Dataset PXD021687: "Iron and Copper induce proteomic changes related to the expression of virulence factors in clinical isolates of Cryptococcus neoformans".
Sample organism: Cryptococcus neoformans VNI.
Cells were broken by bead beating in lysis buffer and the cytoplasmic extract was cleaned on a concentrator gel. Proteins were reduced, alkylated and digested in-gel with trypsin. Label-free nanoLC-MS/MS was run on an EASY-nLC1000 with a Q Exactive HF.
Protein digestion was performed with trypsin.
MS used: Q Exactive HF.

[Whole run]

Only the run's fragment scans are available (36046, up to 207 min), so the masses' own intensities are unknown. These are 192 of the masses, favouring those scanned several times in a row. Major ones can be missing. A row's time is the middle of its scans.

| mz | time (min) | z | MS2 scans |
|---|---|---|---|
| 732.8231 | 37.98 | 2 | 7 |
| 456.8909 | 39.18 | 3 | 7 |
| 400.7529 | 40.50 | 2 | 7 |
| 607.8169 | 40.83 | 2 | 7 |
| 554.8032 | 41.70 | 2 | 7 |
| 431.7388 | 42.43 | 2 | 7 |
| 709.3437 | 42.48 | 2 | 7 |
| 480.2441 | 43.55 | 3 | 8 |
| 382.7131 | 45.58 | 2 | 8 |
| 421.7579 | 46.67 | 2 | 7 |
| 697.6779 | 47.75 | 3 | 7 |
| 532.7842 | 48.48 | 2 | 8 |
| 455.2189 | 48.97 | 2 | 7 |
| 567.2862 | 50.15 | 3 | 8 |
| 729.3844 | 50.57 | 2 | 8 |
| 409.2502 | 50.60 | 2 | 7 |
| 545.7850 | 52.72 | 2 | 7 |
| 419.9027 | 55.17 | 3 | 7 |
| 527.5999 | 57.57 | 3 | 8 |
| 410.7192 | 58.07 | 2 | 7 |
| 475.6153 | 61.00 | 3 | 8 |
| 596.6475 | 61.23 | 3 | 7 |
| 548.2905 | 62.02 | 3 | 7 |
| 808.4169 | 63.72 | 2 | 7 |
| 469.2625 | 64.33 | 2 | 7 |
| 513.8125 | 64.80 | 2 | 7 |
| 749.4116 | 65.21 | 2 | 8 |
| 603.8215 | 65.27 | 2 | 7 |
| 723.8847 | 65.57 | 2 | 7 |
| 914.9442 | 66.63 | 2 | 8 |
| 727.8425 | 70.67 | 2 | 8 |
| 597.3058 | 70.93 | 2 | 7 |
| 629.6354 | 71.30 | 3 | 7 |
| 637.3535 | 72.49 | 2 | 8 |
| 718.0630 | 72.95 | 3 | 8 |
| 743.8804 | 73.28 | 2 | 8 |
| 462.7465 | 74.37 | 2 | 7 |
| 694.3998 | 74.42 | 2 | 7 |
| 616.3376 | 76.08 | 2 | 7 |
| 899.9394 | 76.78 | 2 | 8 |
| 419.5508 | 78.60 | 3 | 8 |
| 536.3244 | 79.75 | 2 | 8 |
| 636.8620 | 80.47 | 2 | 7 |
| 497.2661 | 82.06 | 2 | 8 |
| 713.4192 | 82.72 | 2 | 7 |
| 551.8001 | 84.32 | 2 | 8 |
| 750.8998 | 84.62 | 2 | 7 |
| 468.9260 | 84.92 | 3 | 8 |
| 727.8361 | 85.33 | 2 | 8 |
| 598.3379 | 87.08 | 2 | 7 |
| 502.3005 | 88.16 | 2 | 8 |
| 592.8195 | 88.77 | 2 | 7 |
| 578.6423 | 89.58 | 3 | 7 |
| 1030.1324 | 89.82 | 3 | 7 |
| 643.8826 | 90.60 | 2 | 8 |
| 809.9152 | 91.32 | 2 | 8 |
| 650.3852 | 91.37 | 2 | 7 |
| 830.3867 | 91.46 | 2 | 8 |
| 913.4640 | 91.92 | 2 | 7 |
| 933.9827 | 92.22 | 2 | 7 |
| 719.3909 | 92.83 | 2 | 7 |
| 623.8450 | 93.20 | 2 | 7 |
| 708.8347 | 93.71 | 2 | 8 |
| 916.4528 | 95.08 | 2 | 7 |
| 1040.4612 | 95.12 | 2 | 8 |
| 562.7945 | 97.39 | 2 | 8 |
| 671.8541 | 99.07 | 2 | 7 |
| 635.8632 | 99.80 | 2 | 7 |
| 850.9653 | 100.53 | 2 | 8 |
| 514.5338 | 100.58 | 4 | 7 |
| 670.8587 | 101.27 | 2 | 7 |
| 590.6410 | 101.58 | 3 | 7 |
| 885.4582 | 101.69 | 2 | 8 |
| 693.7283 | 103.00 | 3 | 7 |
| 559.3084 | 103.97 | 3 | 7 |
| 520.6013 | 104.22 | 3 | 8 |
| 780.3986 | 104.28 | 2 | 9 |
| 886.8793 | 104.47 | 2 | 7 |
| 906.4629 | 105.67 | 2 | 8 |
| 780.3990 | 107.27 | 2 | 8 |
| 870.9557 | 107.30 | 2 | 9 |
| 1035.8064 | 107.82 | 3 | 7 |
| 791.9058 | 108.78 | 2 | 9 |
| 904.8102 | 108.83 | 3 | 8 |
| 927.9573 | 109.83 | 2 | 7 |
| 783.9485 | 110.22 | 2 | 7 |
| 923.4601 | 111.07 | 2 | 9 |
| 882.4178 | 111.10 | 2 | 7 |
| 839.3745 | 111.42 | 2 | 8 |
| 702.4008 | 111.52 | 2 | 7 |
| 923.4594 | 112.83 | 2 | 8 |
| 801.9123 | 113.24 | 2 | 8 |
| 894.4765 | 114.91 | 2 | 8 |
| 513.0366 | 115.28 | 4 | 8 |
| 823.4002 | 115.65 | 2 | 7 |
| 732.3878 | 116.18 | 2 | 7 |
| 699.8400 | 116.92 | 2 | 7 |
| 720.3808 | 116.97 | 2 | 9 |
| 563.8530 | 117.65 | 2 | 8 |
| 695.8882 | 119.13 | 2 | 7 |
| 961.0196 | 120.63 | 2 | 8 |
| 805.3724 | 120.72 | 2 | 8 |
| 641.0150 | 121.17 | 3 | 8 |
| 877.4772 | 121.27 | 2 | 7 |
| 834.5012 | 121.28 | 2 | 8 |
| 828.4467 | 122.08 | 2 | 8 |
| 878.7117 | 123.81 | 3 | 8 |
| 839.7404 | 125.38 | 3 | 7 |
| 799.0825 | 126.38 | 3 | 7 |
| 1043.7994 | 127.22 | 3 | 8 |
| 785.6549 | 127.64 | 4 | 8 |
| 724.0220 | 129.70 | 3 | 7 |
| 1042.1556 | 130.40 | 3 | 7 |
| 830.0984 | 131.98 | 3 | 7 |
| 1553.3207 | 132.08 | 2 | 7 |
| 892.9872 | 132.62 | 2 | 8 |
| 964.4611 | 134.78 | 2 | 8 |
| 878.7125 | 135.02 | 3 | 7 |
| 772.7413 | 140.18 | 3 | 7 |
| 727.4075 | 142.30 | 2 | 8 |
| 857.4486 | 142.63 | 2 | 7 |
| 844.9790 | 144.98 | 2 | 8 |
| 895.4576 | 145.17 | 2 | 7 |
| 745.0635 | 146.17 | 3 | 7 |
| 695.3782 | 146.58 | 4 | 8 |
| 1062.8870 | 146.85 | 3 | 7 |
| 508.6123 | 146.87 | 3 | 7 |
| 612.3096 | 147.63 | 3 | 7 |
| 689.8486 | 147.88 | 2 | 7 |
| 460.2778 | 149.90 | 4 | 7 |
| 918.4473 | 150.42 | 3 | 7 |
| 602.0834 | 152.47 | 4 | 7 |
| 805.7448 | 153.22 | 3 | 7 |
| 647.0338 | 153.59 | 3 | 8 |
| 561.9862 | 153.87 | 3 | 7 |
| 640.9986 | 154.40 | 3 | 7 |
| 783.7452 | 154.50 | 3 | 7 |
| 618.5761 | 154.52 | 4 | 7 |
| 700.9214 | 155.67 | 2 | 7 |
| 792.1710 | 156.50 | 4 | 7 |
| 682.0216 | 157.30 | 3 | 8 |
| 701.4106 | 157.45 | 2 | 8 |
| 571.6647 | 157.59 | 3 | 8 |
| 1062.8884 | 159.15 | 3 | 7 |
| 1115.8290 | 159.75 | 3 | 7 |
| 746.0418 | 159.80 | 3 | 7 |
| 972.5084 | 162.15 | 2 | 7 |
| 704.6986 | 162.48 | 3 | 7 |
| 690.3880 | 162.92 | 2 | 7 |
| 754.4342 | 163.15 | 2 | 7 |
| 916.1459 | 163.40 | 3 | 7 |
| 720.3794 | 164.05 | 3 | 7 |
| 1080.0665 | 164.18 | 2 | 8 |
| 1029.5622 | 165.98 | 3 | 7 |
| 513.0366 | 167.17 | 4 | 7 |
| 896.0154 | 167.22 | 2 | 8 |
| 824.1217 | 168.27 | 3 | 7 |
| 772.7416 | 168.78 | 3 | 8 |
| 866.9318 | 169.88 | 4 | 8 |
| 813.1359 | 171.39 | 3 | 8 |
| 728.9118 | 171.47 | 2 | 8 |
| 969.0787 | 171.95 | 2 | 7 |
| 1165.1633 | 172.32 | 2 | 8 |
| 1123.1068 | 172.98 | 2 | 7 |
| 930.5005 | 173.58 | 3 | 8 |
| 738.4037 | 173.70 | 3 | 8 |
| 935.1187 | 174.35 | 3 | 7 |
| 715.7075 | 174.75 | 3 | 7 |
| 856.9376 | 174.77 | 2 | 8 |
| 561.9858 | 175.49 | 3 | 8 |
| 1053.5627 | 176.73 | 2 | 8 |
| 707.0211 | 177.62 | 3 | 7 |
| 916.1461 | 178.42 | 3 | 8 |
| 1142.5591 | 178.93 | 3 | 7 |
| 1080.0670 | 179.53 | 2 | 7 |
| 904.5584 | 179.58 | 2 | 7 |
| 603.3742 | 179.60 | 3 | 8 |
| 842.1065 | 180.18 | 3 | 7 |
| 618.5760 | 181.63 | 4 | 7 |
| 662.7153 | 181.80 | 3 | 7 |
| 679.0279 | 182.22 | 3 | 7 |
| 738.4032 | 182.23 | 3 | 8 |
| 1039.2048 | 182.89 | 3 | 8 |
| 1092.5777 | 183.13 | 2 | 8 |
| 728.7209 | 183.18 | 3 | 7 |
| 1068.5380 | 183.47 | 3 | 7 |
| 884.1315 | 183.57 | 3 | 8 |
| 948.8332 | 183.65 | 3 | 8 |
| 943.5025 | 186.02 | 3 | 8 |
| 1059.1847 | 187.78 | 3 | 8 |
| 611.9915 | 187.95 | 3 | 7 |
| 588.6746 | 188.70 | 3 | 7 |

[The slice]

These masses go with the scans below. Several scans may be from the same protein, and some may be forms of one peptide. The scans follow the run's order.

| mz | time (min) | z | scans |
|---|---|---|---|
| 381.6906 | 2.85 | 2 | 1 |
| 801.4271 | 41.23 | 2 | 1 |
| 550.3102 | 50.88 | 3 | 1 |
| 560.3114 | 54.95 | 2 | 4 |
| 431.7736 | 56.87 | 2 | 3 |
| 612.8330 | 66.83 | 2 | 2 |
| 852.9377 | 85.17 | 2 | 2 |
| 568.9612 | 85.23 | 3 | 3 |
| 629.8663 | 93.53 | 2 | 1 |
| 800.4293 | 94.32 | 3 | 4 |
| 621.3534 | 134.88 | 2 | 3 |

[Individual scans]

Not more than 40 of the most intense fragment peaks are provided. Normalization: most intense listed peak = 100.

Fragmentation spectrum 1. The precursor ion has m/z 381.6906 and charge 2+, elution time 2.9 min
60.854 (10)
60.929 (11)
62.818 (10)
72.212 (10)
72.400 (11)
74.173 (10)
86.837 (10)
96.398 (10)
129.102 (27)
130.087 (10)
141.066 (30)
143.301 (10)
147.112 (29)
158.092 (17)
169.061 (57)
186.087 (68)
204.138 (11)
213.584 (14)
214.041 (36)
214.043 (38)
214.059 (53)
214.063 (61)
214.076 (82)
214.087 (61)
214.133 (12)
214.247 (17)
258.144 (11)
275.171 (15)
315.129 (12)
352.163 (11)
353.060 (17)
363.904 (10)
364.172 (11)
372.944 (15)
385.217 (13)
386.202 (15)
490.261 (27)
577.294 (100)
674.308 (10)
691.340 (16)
What each peak is:
y1: 147.112
y2: 275.171
y4: 490.261
y5: 577.294
y6: 691.340
b2: 186.087
y1-H2O: 129.102
y1-NH3: 130.087
y2-NH3: 258.144
y3-H2O: 385.217
y3-NH3: 386.202
y6-NH3: 674.308
b2-NH3: 169.061
a2: 158.092
Leading candidate: ANSSQQK 99%
From: Large subunit ribosomal protein L21e (CNAG_02330, J9VSC4)

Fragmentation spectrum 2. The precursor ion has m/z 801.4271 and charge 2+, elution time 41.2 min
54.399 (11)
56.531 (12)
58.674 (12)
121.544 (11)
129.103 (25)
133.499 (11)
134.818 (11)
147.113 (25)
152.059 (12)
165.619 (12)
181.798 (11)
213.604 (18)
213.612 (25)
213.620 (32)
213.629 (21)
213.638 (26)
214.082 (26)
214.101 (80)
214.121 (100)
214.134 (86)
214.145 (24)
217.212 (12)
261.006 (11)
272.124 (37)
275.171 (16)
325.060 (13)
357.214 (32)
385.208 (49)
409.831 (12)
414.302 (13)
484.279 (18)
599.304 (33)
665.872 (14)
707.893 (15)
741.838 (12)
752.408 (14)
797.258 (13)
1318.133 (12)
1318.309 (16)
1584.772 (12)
What each peak is:
y1: 147.113
y2: 275.171
y12(2+): 665.872
b3: 272.124
b4: 385.208
b5: 484.279
b6: 599.304
a2: 129.103
a4: 357.214
Leading candidate: VGDIVDIKANSSQQK 90%
From: Large subunit ribosomal protein L21e (CNAG_02330, J9VSC4)

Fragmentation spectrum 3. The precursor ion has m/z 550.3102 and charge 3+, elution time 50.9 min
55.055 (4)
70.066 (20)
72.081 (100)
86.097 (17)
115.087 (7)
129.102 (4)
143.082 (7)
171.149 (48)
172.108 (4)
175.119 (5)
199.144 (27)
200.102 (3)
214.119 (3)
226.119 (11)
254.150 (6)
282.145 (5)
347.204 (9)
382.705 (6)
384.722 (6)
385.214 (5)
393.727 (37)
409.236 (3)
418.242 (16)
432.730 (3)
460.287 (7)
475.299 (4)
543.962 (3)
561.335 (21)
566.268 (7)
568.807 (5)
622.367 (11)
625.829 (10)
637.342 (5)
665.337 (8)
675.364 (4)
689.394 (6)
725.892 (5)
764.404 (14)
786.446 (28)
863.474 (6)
What each peak is:
y1: 175.119
y3: 347.204
y4: 460.287
y5: 561.335
y6: 689.394
y7: 786.446
y7(2+): 393.727
y11(2+): 625.829
y13(2+): 725.892
b2: 199.144
b7: 764.404
b7(2+): 382.705
b8: 863.474
y7-H2O(2+): 384.722
y7-NH3(2+): 385.214
a2: 171.149
NV internal: 214.119
PQ internal: 226.119
imm. P: 70.066
imm. V: 72.081
imm. L/I: 86.097
Leading candidate: VVSIHNNVPQTLTAR 99%
From: Large subunit ribosomal protein L21e (CNAG_02330, J9VSC4)

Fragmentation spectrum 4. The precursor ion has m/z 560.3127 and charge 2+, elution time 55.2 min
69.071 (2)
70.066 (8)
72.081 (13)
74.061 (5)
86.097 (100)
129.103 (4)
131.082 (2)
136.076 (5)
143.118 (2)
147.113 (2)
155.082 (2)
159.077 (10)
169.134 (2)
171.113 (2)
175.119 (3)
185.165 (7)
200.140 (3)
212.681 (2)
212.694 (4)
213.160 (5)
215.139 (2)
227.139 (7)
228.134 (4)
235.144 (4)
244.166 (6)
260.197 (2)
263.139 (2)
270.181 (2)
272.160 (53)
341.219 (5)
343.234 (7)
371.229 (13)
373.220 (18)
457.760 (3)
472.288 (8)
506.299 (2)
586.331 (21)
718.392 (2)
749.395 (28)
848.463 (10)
What each peak is:
y1: 175.119
y3: 373.220
y4: 472.288
y5: 586.331
y6: 749.395
b2: 159.077
b3: 272.160
b4: 371.229
a1: 74.061
a2: 131.082
a3: 244.166
a4: 343.234
GI-CO internal: 143.118
GI internal: 171.113
IV-CO internal: 185.165
IV internal: 213.160
VY-CO internal: 235.144
VY internal: 263.139
GIV internal: 270.181
imm. P: 70.066
imm. V: 72.081
imm. L/I: 86.097
imm. Y: 136.076
Leading candidate: TGIVYNVTPR 99%
From: Large subunit ribosomal protein L21e (CNAG_02330, J9VSC4)

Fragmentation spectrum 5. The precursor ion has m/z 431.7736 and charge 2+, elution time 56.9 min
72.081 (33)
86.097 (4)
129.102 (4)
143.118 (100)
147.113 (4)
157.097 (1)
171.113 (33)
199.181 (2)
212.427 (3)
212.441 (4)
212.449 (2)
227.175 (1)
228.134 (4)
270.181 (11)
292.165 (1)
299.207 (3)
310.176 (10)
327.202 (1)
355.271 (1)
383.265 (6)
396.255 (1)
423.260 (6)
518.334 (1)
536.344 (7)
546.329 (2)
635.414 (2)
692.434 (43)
What each peak is:
y1: 147.113
y2: 310.176
y3: 423.260
y4: 536.344
y5: 635.414
y6: 692.434
y7(2+): 396.255
b2: 171.113
b3: 228.134
b4: 327.202
y1-H2O: 129.102
y2-H2O: 292.165
y4-H2O: 518.334
a2: 143.118
a4: 299.207
VG internal: 157.097
II-CO internal: 199.181
II internal: 227.175
GVI internal: 270.181
GVII internal: 383.265
imm. V: 72.081
imm. L/I: 86.097
Leading candidate: AVGVIIYK 99%
From: Large subunit ribosomal protein L21e (CNAG_02330, J9VSC4)

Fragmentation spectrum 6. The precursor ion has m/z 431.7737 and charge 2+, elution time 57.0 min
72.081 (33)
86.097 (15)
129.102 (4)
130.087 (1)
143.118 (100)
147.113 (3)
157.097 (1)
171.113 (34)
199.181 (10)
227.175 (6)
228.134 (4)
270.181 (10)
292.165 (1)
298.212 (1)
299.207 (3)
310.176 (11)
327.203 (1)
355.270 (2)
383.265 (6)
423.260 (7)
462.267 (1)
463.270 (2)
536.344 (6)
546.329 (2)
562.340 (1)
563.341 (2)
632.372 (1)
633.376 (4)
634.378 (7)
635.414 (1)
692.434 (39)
The same precursor as scan 5 and at about the same time. Recurring here: scan 5's b3, b4, y1, y2, y3, y4, y5 and y6.
What each peak is:
y1: 147.113
y2: 310.176
y3: 423.260
y4: 536.344
y5: 635.414
y6: 692.434
b2: 171.113
b3: 228.134
b4: 327.203
y1-H2O: 129.102
y1-NH3: 130.087
y2-H2O: 292.165
a2: 143.118
a4: 299.207
VG internal: 157.097
II-CO internal: 199.181
II internal: 227.175
GVI internal: 270.181
GVII internal: 383.265
imm. V: 72.081
imm. L/I: 86.097
Leading candidate: AVGVIIYK 99%
From: Large subunit ribosomal protein L21e (CNAG_02330, J9VSC4)

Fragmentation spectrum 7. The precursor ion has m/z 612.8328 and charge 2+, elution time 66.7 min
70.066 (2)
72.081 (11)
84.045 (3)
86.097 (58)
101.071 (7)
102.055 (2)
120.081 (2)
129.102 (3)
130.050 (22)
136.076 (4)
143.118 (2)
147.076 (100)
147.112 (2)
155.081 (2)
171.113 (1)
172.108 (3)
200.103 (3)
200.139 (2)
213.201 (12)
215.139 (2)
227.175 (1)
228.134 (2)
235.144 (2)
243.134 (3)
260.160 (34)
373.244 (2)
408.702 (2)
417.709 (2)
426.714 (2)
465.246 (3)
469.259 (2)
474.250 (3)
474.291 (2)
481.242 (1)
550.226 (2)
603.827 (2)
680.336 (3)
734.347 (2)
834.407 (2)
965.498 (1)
What each peak is:
y1: 147.076
y2: 260.160
y3: 373.244
y4: 474.291
b2: 200.103
b6: 680.336
b8(2+): 426.714
b9: 965.498
y1-NH3: 130.050
y2-NH3: 243.134
b5-NH3: 550.226
b7-NH3: 734.347
b8-H2O: 834.407
b8-H2O(2+): 417.709
b9-H2O(2+): 474.250
a1: 101.071
a2: 172.108
p-H2O(2+): 603.827
TL internal: 215.139
LL internal: 227.175
TEHI internal: 481.242
imm. E-H2O: 84.045
imm. L/I: 86.097
imm. E: 102.055
Leading candidate: QATEHIATLLQ 99%
From: histidinol-phosphate transaminase (CNAG_03812, J9VGN9)

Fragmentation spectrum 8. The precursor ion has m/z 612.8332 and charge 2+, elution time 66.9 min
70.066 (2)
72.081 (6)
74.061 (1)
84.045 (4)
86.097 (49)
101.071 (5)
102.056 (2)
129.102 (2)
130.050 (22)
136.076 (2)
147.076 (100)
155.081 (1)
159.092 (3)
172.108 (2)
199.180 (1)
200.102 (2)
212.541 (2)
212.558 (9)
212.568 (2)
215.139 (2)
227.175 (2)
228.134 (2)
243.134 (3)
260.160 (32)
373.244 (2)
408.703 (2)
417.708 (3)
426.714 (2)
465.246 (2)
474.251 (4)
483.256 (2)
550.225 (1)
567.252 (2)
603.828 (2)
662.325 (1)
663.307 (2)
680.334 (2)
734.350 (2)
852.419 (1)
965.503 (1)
The same precursor as scan 7 and at about the same time. Recurring here: that scan's b2, b6, b8(2+), b9, y1, y2 and y3.
What each peak is:
y1: 147.076
y2: 260.160
y3: 373.244
b2: 200.102
b5: 567.252
b6: 680.334
b8: 852.419
b8(2+): 426.714
b9: 965.503
b9(2+): 483.256
y1-NH3: 130.050
y2-NH3: 243.134
b5-NH3: 550.225
b6-H2O: 662.325
b6-NH3: 663.307
b7-NH3: 734.350
b8-H2O(2+): 417.708
b9-H2O(2+): 474.251
a1: 101.071
a2: 172.108
p-H2O(2+): 603.828
LL-CO internal: 199.180
TL internal: 215.139
LL internal: 227.175
imm. T: 74.061
imm. E-H2O: 84.045
imm. L/I: 86.097
imm. E: 102.056
Leading candidate: QATEHIATLLQ 99%
From: histidinol-phosphate transaminase (CNAG_03812, J9VGN9)

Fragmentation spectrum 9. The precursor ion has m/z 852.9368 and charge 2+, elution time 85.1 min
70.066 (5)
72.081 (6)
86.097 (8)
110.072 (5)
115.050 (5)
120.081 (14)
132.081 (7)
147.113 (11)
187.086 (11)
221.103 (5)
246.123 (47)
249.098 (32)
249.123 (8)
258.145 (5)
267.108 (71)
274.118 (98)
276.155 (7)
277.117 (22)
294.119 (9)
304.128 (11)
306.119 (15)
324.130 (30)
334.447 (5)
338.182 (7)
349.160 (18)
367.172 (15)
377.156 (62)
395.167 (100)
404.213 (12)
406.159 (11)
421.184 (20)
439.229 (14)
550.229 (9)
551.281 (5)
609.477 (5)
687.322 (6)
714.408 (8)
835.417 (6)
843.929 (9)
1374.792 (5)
What each peak is:
y2: 338.182
y3: 439.229
b2: 267.108
b3: 324.130
b4: 395.167
b2-H2O: 249.098
b3-H2O: 306.119
b4-H2O: 377.156
b7-H2O: 687.322
a4: 367.172
p-H2O(2+): 843.929
TF internal: 249.123
imm. P: 70.066
imm. V: 72.081
imm. L/I: 86.097
imm. H: 110.072
imm. F: 120.081
Leading candidate: EHGAPNVSTFLITYR 90%
From: Large subunit ribosomal protein L21e (CNAG_02330, J9VSC4)
Likely co-fragmented peptide: SWFEESDSDAFQEK, 2+, precursor 852.86. Ions: y1 147.113, b2 274.118, y2 276.155, y3 404.213, b3 421.184, b4 550.229, y4 551.281

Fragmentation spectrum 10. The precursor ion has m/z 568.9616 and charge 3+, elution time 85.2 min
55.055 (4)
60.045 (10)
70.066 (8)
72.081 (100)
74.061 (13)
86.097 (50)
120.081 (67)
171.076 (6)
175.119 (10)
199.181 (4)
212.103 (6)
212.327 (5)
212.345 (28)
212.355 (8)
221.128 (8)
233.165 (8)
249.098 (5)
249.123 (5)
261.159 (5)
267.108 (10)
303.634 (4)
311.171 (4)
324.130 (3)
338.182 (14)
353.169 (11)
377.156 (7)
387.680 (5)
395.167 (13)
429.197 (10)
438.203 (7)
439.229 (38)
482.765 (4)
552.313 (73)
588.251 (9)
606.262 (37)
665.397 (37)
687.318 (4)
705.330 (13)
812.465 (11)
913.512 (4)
Same neutral mass as scan 9, at another charge and at about the same time. Recurring here: scan 9's b2, b3, b4, y2 and y3.
What each peak is:
y1: 175.119
y2: 338.182
y3: 439.229
y4: 552.313
y5: 665.397
y6: 812.465
y7: 913.512
b2: 267.108
b3: 324.130
b4: 395.167
b6: 606.262
b6(2+): 303.634
b7: 705.330
b7(2+): 353.169
b2-H2O: 249.098
b4-H2O: 377.156
b6-H2O: 588.251
b7-H2O: 687.318
b8-H2O(2+): 387.680
b9-H2O(2+): 438.203
PN internal: 212.103
TF-CO internal: 221.128
FL-CO internal: 233.165
TF internal: 249.123
FL internal: 261.159
PNV internal: 311.171
imm. S: 60.045
imm. P: 70.066
imm. V: 72.081
imm. T: 74.061
imm. L/I: 86.097
imm. F: 120.081
Leading candidate: EHGAPNVSTFLITYR 99%
From: Large subunit ribosomal protein L21e (CNAG_02330, J9VSC4)

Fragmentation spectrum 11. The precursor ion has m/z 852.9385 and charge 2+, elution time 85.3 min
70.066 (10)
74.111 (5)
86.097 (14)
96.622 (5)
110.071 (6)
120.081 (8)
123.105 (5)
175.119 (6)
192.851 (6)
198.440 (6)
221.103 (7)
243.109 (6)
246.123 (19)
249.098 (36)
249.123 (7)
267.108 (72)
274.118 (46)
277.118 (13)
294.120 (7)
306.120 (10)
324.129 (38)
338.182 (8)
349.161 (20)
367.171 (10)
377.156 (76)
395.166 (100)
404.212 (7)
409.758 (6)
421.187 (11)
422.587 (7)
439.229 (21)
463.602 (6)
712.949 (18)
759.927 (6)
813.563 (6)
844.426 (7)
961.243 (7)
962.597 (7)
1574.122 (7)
Same neutral mass as scan 10, at another charge and at about the same time. Recurring here: that scan's b2, b3, b4, y1, y2 and y3.
What each peak is:
y1: 175.119
y2: 338.182
y3: 439.229
b2: 267.108
b3: 324.129
b4: 395.166
b2-H2O: 249.098
b3-H2O: 306.120
b4-H2O: 377.156
a4: 367.171
p-NH3(2+): 844.426
TF internal: 249.123
imm. P: 70.066
imm. L/I: 86.097
imm. H: 110.071
imm. F: 120.081
Leading candidate: EHGAPNVSTFLITYR 90%
From: Large subunit ribosomal protein L21e (CNAG_02330, J9VSC4)

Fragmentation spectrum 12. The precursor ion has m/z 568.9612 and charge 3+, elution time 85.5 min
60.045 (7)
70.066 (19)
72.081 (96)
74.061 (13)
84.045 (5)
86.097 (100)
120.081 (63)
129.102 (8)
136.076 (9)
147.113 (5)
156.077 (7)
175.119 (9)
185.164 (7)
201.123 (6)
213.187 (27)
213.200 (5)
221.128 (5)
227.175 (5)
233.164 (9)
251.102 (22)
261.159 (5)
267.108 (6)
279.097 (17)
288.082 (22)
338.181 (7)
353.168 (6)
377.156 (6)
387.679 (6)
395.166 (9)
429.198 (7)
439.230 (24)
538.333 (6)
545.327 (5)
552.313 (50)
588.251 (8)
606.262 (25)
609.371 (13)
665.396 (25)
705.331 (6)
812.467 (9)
The same neutral mass as scan 11, in a different charge state and at about the same time. Shared peaks include that scan's b2, b4, y1, y2 and y3.
What each peak is:
y1: 175.119
y2: 338.181
y3: 439.230
y4: 552.313
y5: 665.396
y6: 812.467
b2: 267.108
b4: 395.166
b6: 606.262
b7: 705.331
b7(2+): 353.168
b4-H2O: 377.156
b6-H2O: 588.251
b8-H2O(2+): 387.679
LI internal: 227.175
FL-CO internal: 233.164
FL internal: 261.159
imm. S: 60.045
imm. P: 70.066
imm. V: 72.081
imm. T: 74.061
imm. E-H2O: 84.045
imm. L/I: 86.097
imm. F: 120.081
imm. Y: 136.076
Leading candidate: EHGAPNVSTFLITYR 99%
From: Large subunit ribosomal protein L21e (CNAG_02330, J9VSC4)

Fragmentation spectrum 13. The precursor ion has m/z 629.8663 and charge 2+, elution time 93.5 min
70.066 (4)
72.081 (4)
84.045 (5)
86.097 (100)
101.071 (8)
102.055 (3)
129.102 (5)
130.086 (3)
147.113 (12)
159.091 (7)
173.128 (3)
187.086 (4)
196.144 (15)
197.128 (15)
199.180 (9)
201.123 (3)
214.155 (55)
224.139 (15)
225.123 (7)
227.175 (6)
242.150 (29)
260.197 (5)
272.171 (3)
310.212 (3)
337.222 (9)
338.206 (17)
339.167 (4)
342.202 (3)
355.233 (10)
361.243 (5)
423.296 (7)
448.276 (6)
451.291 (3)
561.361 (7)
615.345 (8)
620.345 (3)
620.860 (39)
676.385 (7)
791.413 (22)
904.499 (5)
What each peak is:
y1: 147.113
y2: 260.197
y3: 361.243
y4: 448.276
y5: 561.361
y6: 676.385
y7: 791.413
y8: 904.499
b2: 242.150
b3: 355.233
y1-H2O: 129.102
y1-NH3: 130.086
b2-H2O: 224.139
b2-NH3: 225.123
b3-H2O: 337.222
b3-NH3: 338.206
b4-NH3: 451.291
a1: 101.071
a2: 214.155
p-H2O(2+): 620.860
LS-CO internal: 173.128
IL-CO internal: 199.180
LS internal: 201.123
IL internal: 227.175
LID internal: 342.202
imm. Q-NH3: 84.045
imm. L/I: 86.097
Leading candidate: QILIDDLSTIK 99%
From: histidinol-phosphate transaminase (CNAG_03812, J9VGN9)

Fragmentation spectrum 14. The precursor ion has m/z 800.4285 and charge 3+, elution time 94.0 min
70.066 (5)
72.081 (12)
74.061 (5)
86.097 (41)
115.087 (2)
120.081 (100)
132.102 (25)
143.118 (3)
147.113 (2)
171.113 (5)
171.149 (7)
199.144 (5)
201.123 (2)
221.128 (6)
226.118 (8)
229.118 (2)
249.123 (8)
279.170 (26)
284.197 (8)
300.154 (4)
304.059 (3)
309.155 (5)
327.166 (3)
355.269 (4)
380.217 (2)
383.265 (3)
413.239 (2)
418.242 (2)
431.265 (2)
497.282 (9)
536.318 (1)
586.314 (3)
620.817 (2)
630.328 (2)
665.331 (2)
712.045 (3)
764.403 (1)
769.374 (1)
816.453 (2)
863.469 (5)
Compared with scan 3, the neutral mass is about 750.35 Da heavier. Recurring here: scan 3's b2, b7 and b8.
What each peak is:
y1: 132.102
y2: 279.170
y3: 380.217
y6: 769.374
b2: 199.144
b5: 536.318
b7: 764.403
b8: 863.469
b11-H2O(2+): 586.314
a2: 171.149
SI internal: 201.123
TF-CO internal: 221.128
PQ internal: 226.118
TF internal: 249.123
PQT-H2O internal: 309.155
PQT internal: 327.166
imm. P: 70.066
imm. V: 72.081
imm. T: 74.061
imm. L/I: 86.097
imm. F: 120.081
Leading candidate: VVSIHNNVPQTLTARPYETFI 90%
From: Large subunit ribosomal protein L21e (CNAG_02330, J9VSC4)

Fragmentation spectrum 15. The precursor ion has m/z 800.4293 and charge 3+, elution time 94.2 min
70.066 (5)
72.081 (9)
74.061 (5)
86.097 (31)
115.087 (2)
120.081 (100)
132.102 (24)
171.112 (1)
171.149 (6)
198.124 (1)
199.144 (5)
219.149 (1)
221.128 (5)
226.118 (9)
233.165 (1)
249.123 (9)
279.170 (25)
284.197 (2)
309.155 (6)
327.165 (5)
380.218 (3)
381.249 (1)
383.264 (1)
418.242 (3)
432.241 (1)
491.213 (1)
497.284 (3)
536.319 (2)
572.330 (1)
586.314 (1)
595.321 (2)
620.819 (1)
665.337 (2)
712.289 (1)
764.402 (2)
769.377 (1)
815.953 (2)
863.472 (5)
The same precursor as scan 14 and at about the same time. Recurring here: scan 14's b2, b5, b7, b8, y1, y2, y3 and y6.
What each peak is:
y1: 132.102
y2: 279.170
y3: 380.218
y6: 769.377
b2: 199.144
b5: 536.319
b7: 764.402
b8: 863.472
b8(2+): 432.241
b11(2+): 595.321
b15(2+): 815.953
b4-H2O: 381.249
b11-H2O(2+): 586.314
a2: 171.149
PQ-CO internal: 198.124
TF-CO internal: 221.128
PQ internal: 226.118
TF internal: 249.123
PQT-H2O internal: 309.155
PQT internal: 327.165
PYET internal: 491.213
imm. P: 70.066
imm. V: 72.081
imm. T: 74.061
imm. L/I: 86.097
imm. F: 120.081
Leading candidate: VVSIHNNVPQTLTARPYETFI 90%
From: Large subunit ribosomal protein L21e (CNAG_02330, J9VSC4)

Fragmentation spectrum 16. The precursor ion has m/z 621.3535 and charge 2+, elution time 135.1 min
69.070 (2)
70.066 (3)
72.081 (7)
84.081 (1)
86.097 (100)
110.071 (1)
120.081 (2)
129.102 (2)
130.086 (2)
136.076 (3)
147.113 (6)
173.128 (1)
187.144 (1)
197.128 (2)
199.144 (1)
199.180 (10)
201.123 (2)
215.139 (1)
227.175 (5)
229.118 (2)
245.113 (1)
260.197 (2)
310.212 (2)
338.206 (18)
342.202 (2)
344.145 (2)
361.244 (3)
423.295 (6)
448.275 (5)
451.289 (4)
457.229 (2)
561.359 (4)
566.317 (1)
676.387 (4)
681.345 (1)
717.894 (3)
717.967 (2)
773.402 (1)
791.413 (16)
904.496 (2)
Against scan 13, this peptide measures about 17.03 Da lighter. Recurring here: that scan's y1, y2, y3, y4, y5, y6, y7 and y8. Shifted by that mass: scan 13's b3 to 338.206.
What each peak is:
y1: 147.113
y2: 260.197
y3: 361.244
y4: 448.275
y5: 561.359
y6: 676.387
y7: 791.413
y8: 904.496
b3: 338.206
b4: 451.289
b5: 566.317
b6: 681.345
y1-H2O: 129.102
y1-NH3: 130.086
y7-H2O: 773.402
a2: 197.128
a3: 310.212
a4: 423.295
LS-CO internal: 173.128
TI-CO internal: 187.144
IL-CO internal: 199.180
LS internal: 201.123
TI internal: 215.139
IL internal: 227.175
ID internal: 229.118
LID internal: 342.202
IDD internal: 344.145
LIDD internal: 457.229
imm. K-NH3: 84.081
imm. L/I: 86.097
Leading candidate: [Gln->pyro-Glu]-QILIDDLSTIK 99%
From: histidinol-phosphate transaminase (CNAG_03812, J9VGN9)

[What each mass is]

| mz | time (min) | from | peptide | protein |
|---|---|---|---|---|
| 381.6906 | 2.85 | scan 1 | ANSSQQK | Large subunit ribosomal protein L21e (J9VSC4) |
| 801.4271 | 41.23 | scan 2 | VGDIVDIKANSSQQK | Large subunit ribosomal protein L21e (J9VSC4) |
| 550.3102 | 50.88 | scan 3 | VVSIHNNVPQTLTAR | Large subunit ribosomal protein L21e (J9VSC4) |
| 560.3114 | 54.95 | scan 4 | TGIVYNVTPR | Large subunit ribosomal protein L21e (J9VSC4) |
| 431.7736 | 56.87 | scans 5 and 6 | AVGVIIYK | Large subunit ribosomal protein L21e (J9VSC4) |
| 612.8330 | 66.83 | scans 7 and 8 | QATEHIATLLQ | histidinol-phosphate transaminase (J9VGN9) |
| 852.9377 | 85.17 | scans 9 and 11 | EHGAPNVSTFLITYR | Large subunit ribosomal protein L21e (J9VSC4) |
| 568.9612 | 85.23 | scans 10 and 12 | EHGAPNVSTFLITYR | Large subunit ribosomal protein L21e (J9VSC4) |
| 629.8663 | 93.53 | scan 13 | QILIDDLSTIK | histidinol-phosphate transaminase (J9VGN9) |
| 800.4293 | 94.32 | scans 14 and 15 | VVSIHNNVPQTLTARPYETFI | Large subunit ribosomal protein L21e (J9VSC4) |
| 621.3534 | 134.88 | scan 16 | [Gln->pyro-Glu]-QILIDDLSTIK | histidinol-phosphate transaminase (J9VGN9) |

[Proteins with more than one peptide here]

- Scans 1, 2, 3, 4, 5, 6, 9, 10, 11, 12, 14 and 15: 7 peptides of Large subunit ribosomal protein L21e (CNAG_02330, J9VSC4). These scans cover residues 21-50, 61-78 and 140-160 of its 160 residues.
- Scans 7, 8, 13 and 16: 2 peptides of histidinol-phosphate transaminase (CNAG_03812, J9VGN9). These scans cover residues 320-330 and 400-410 of its 410 residues.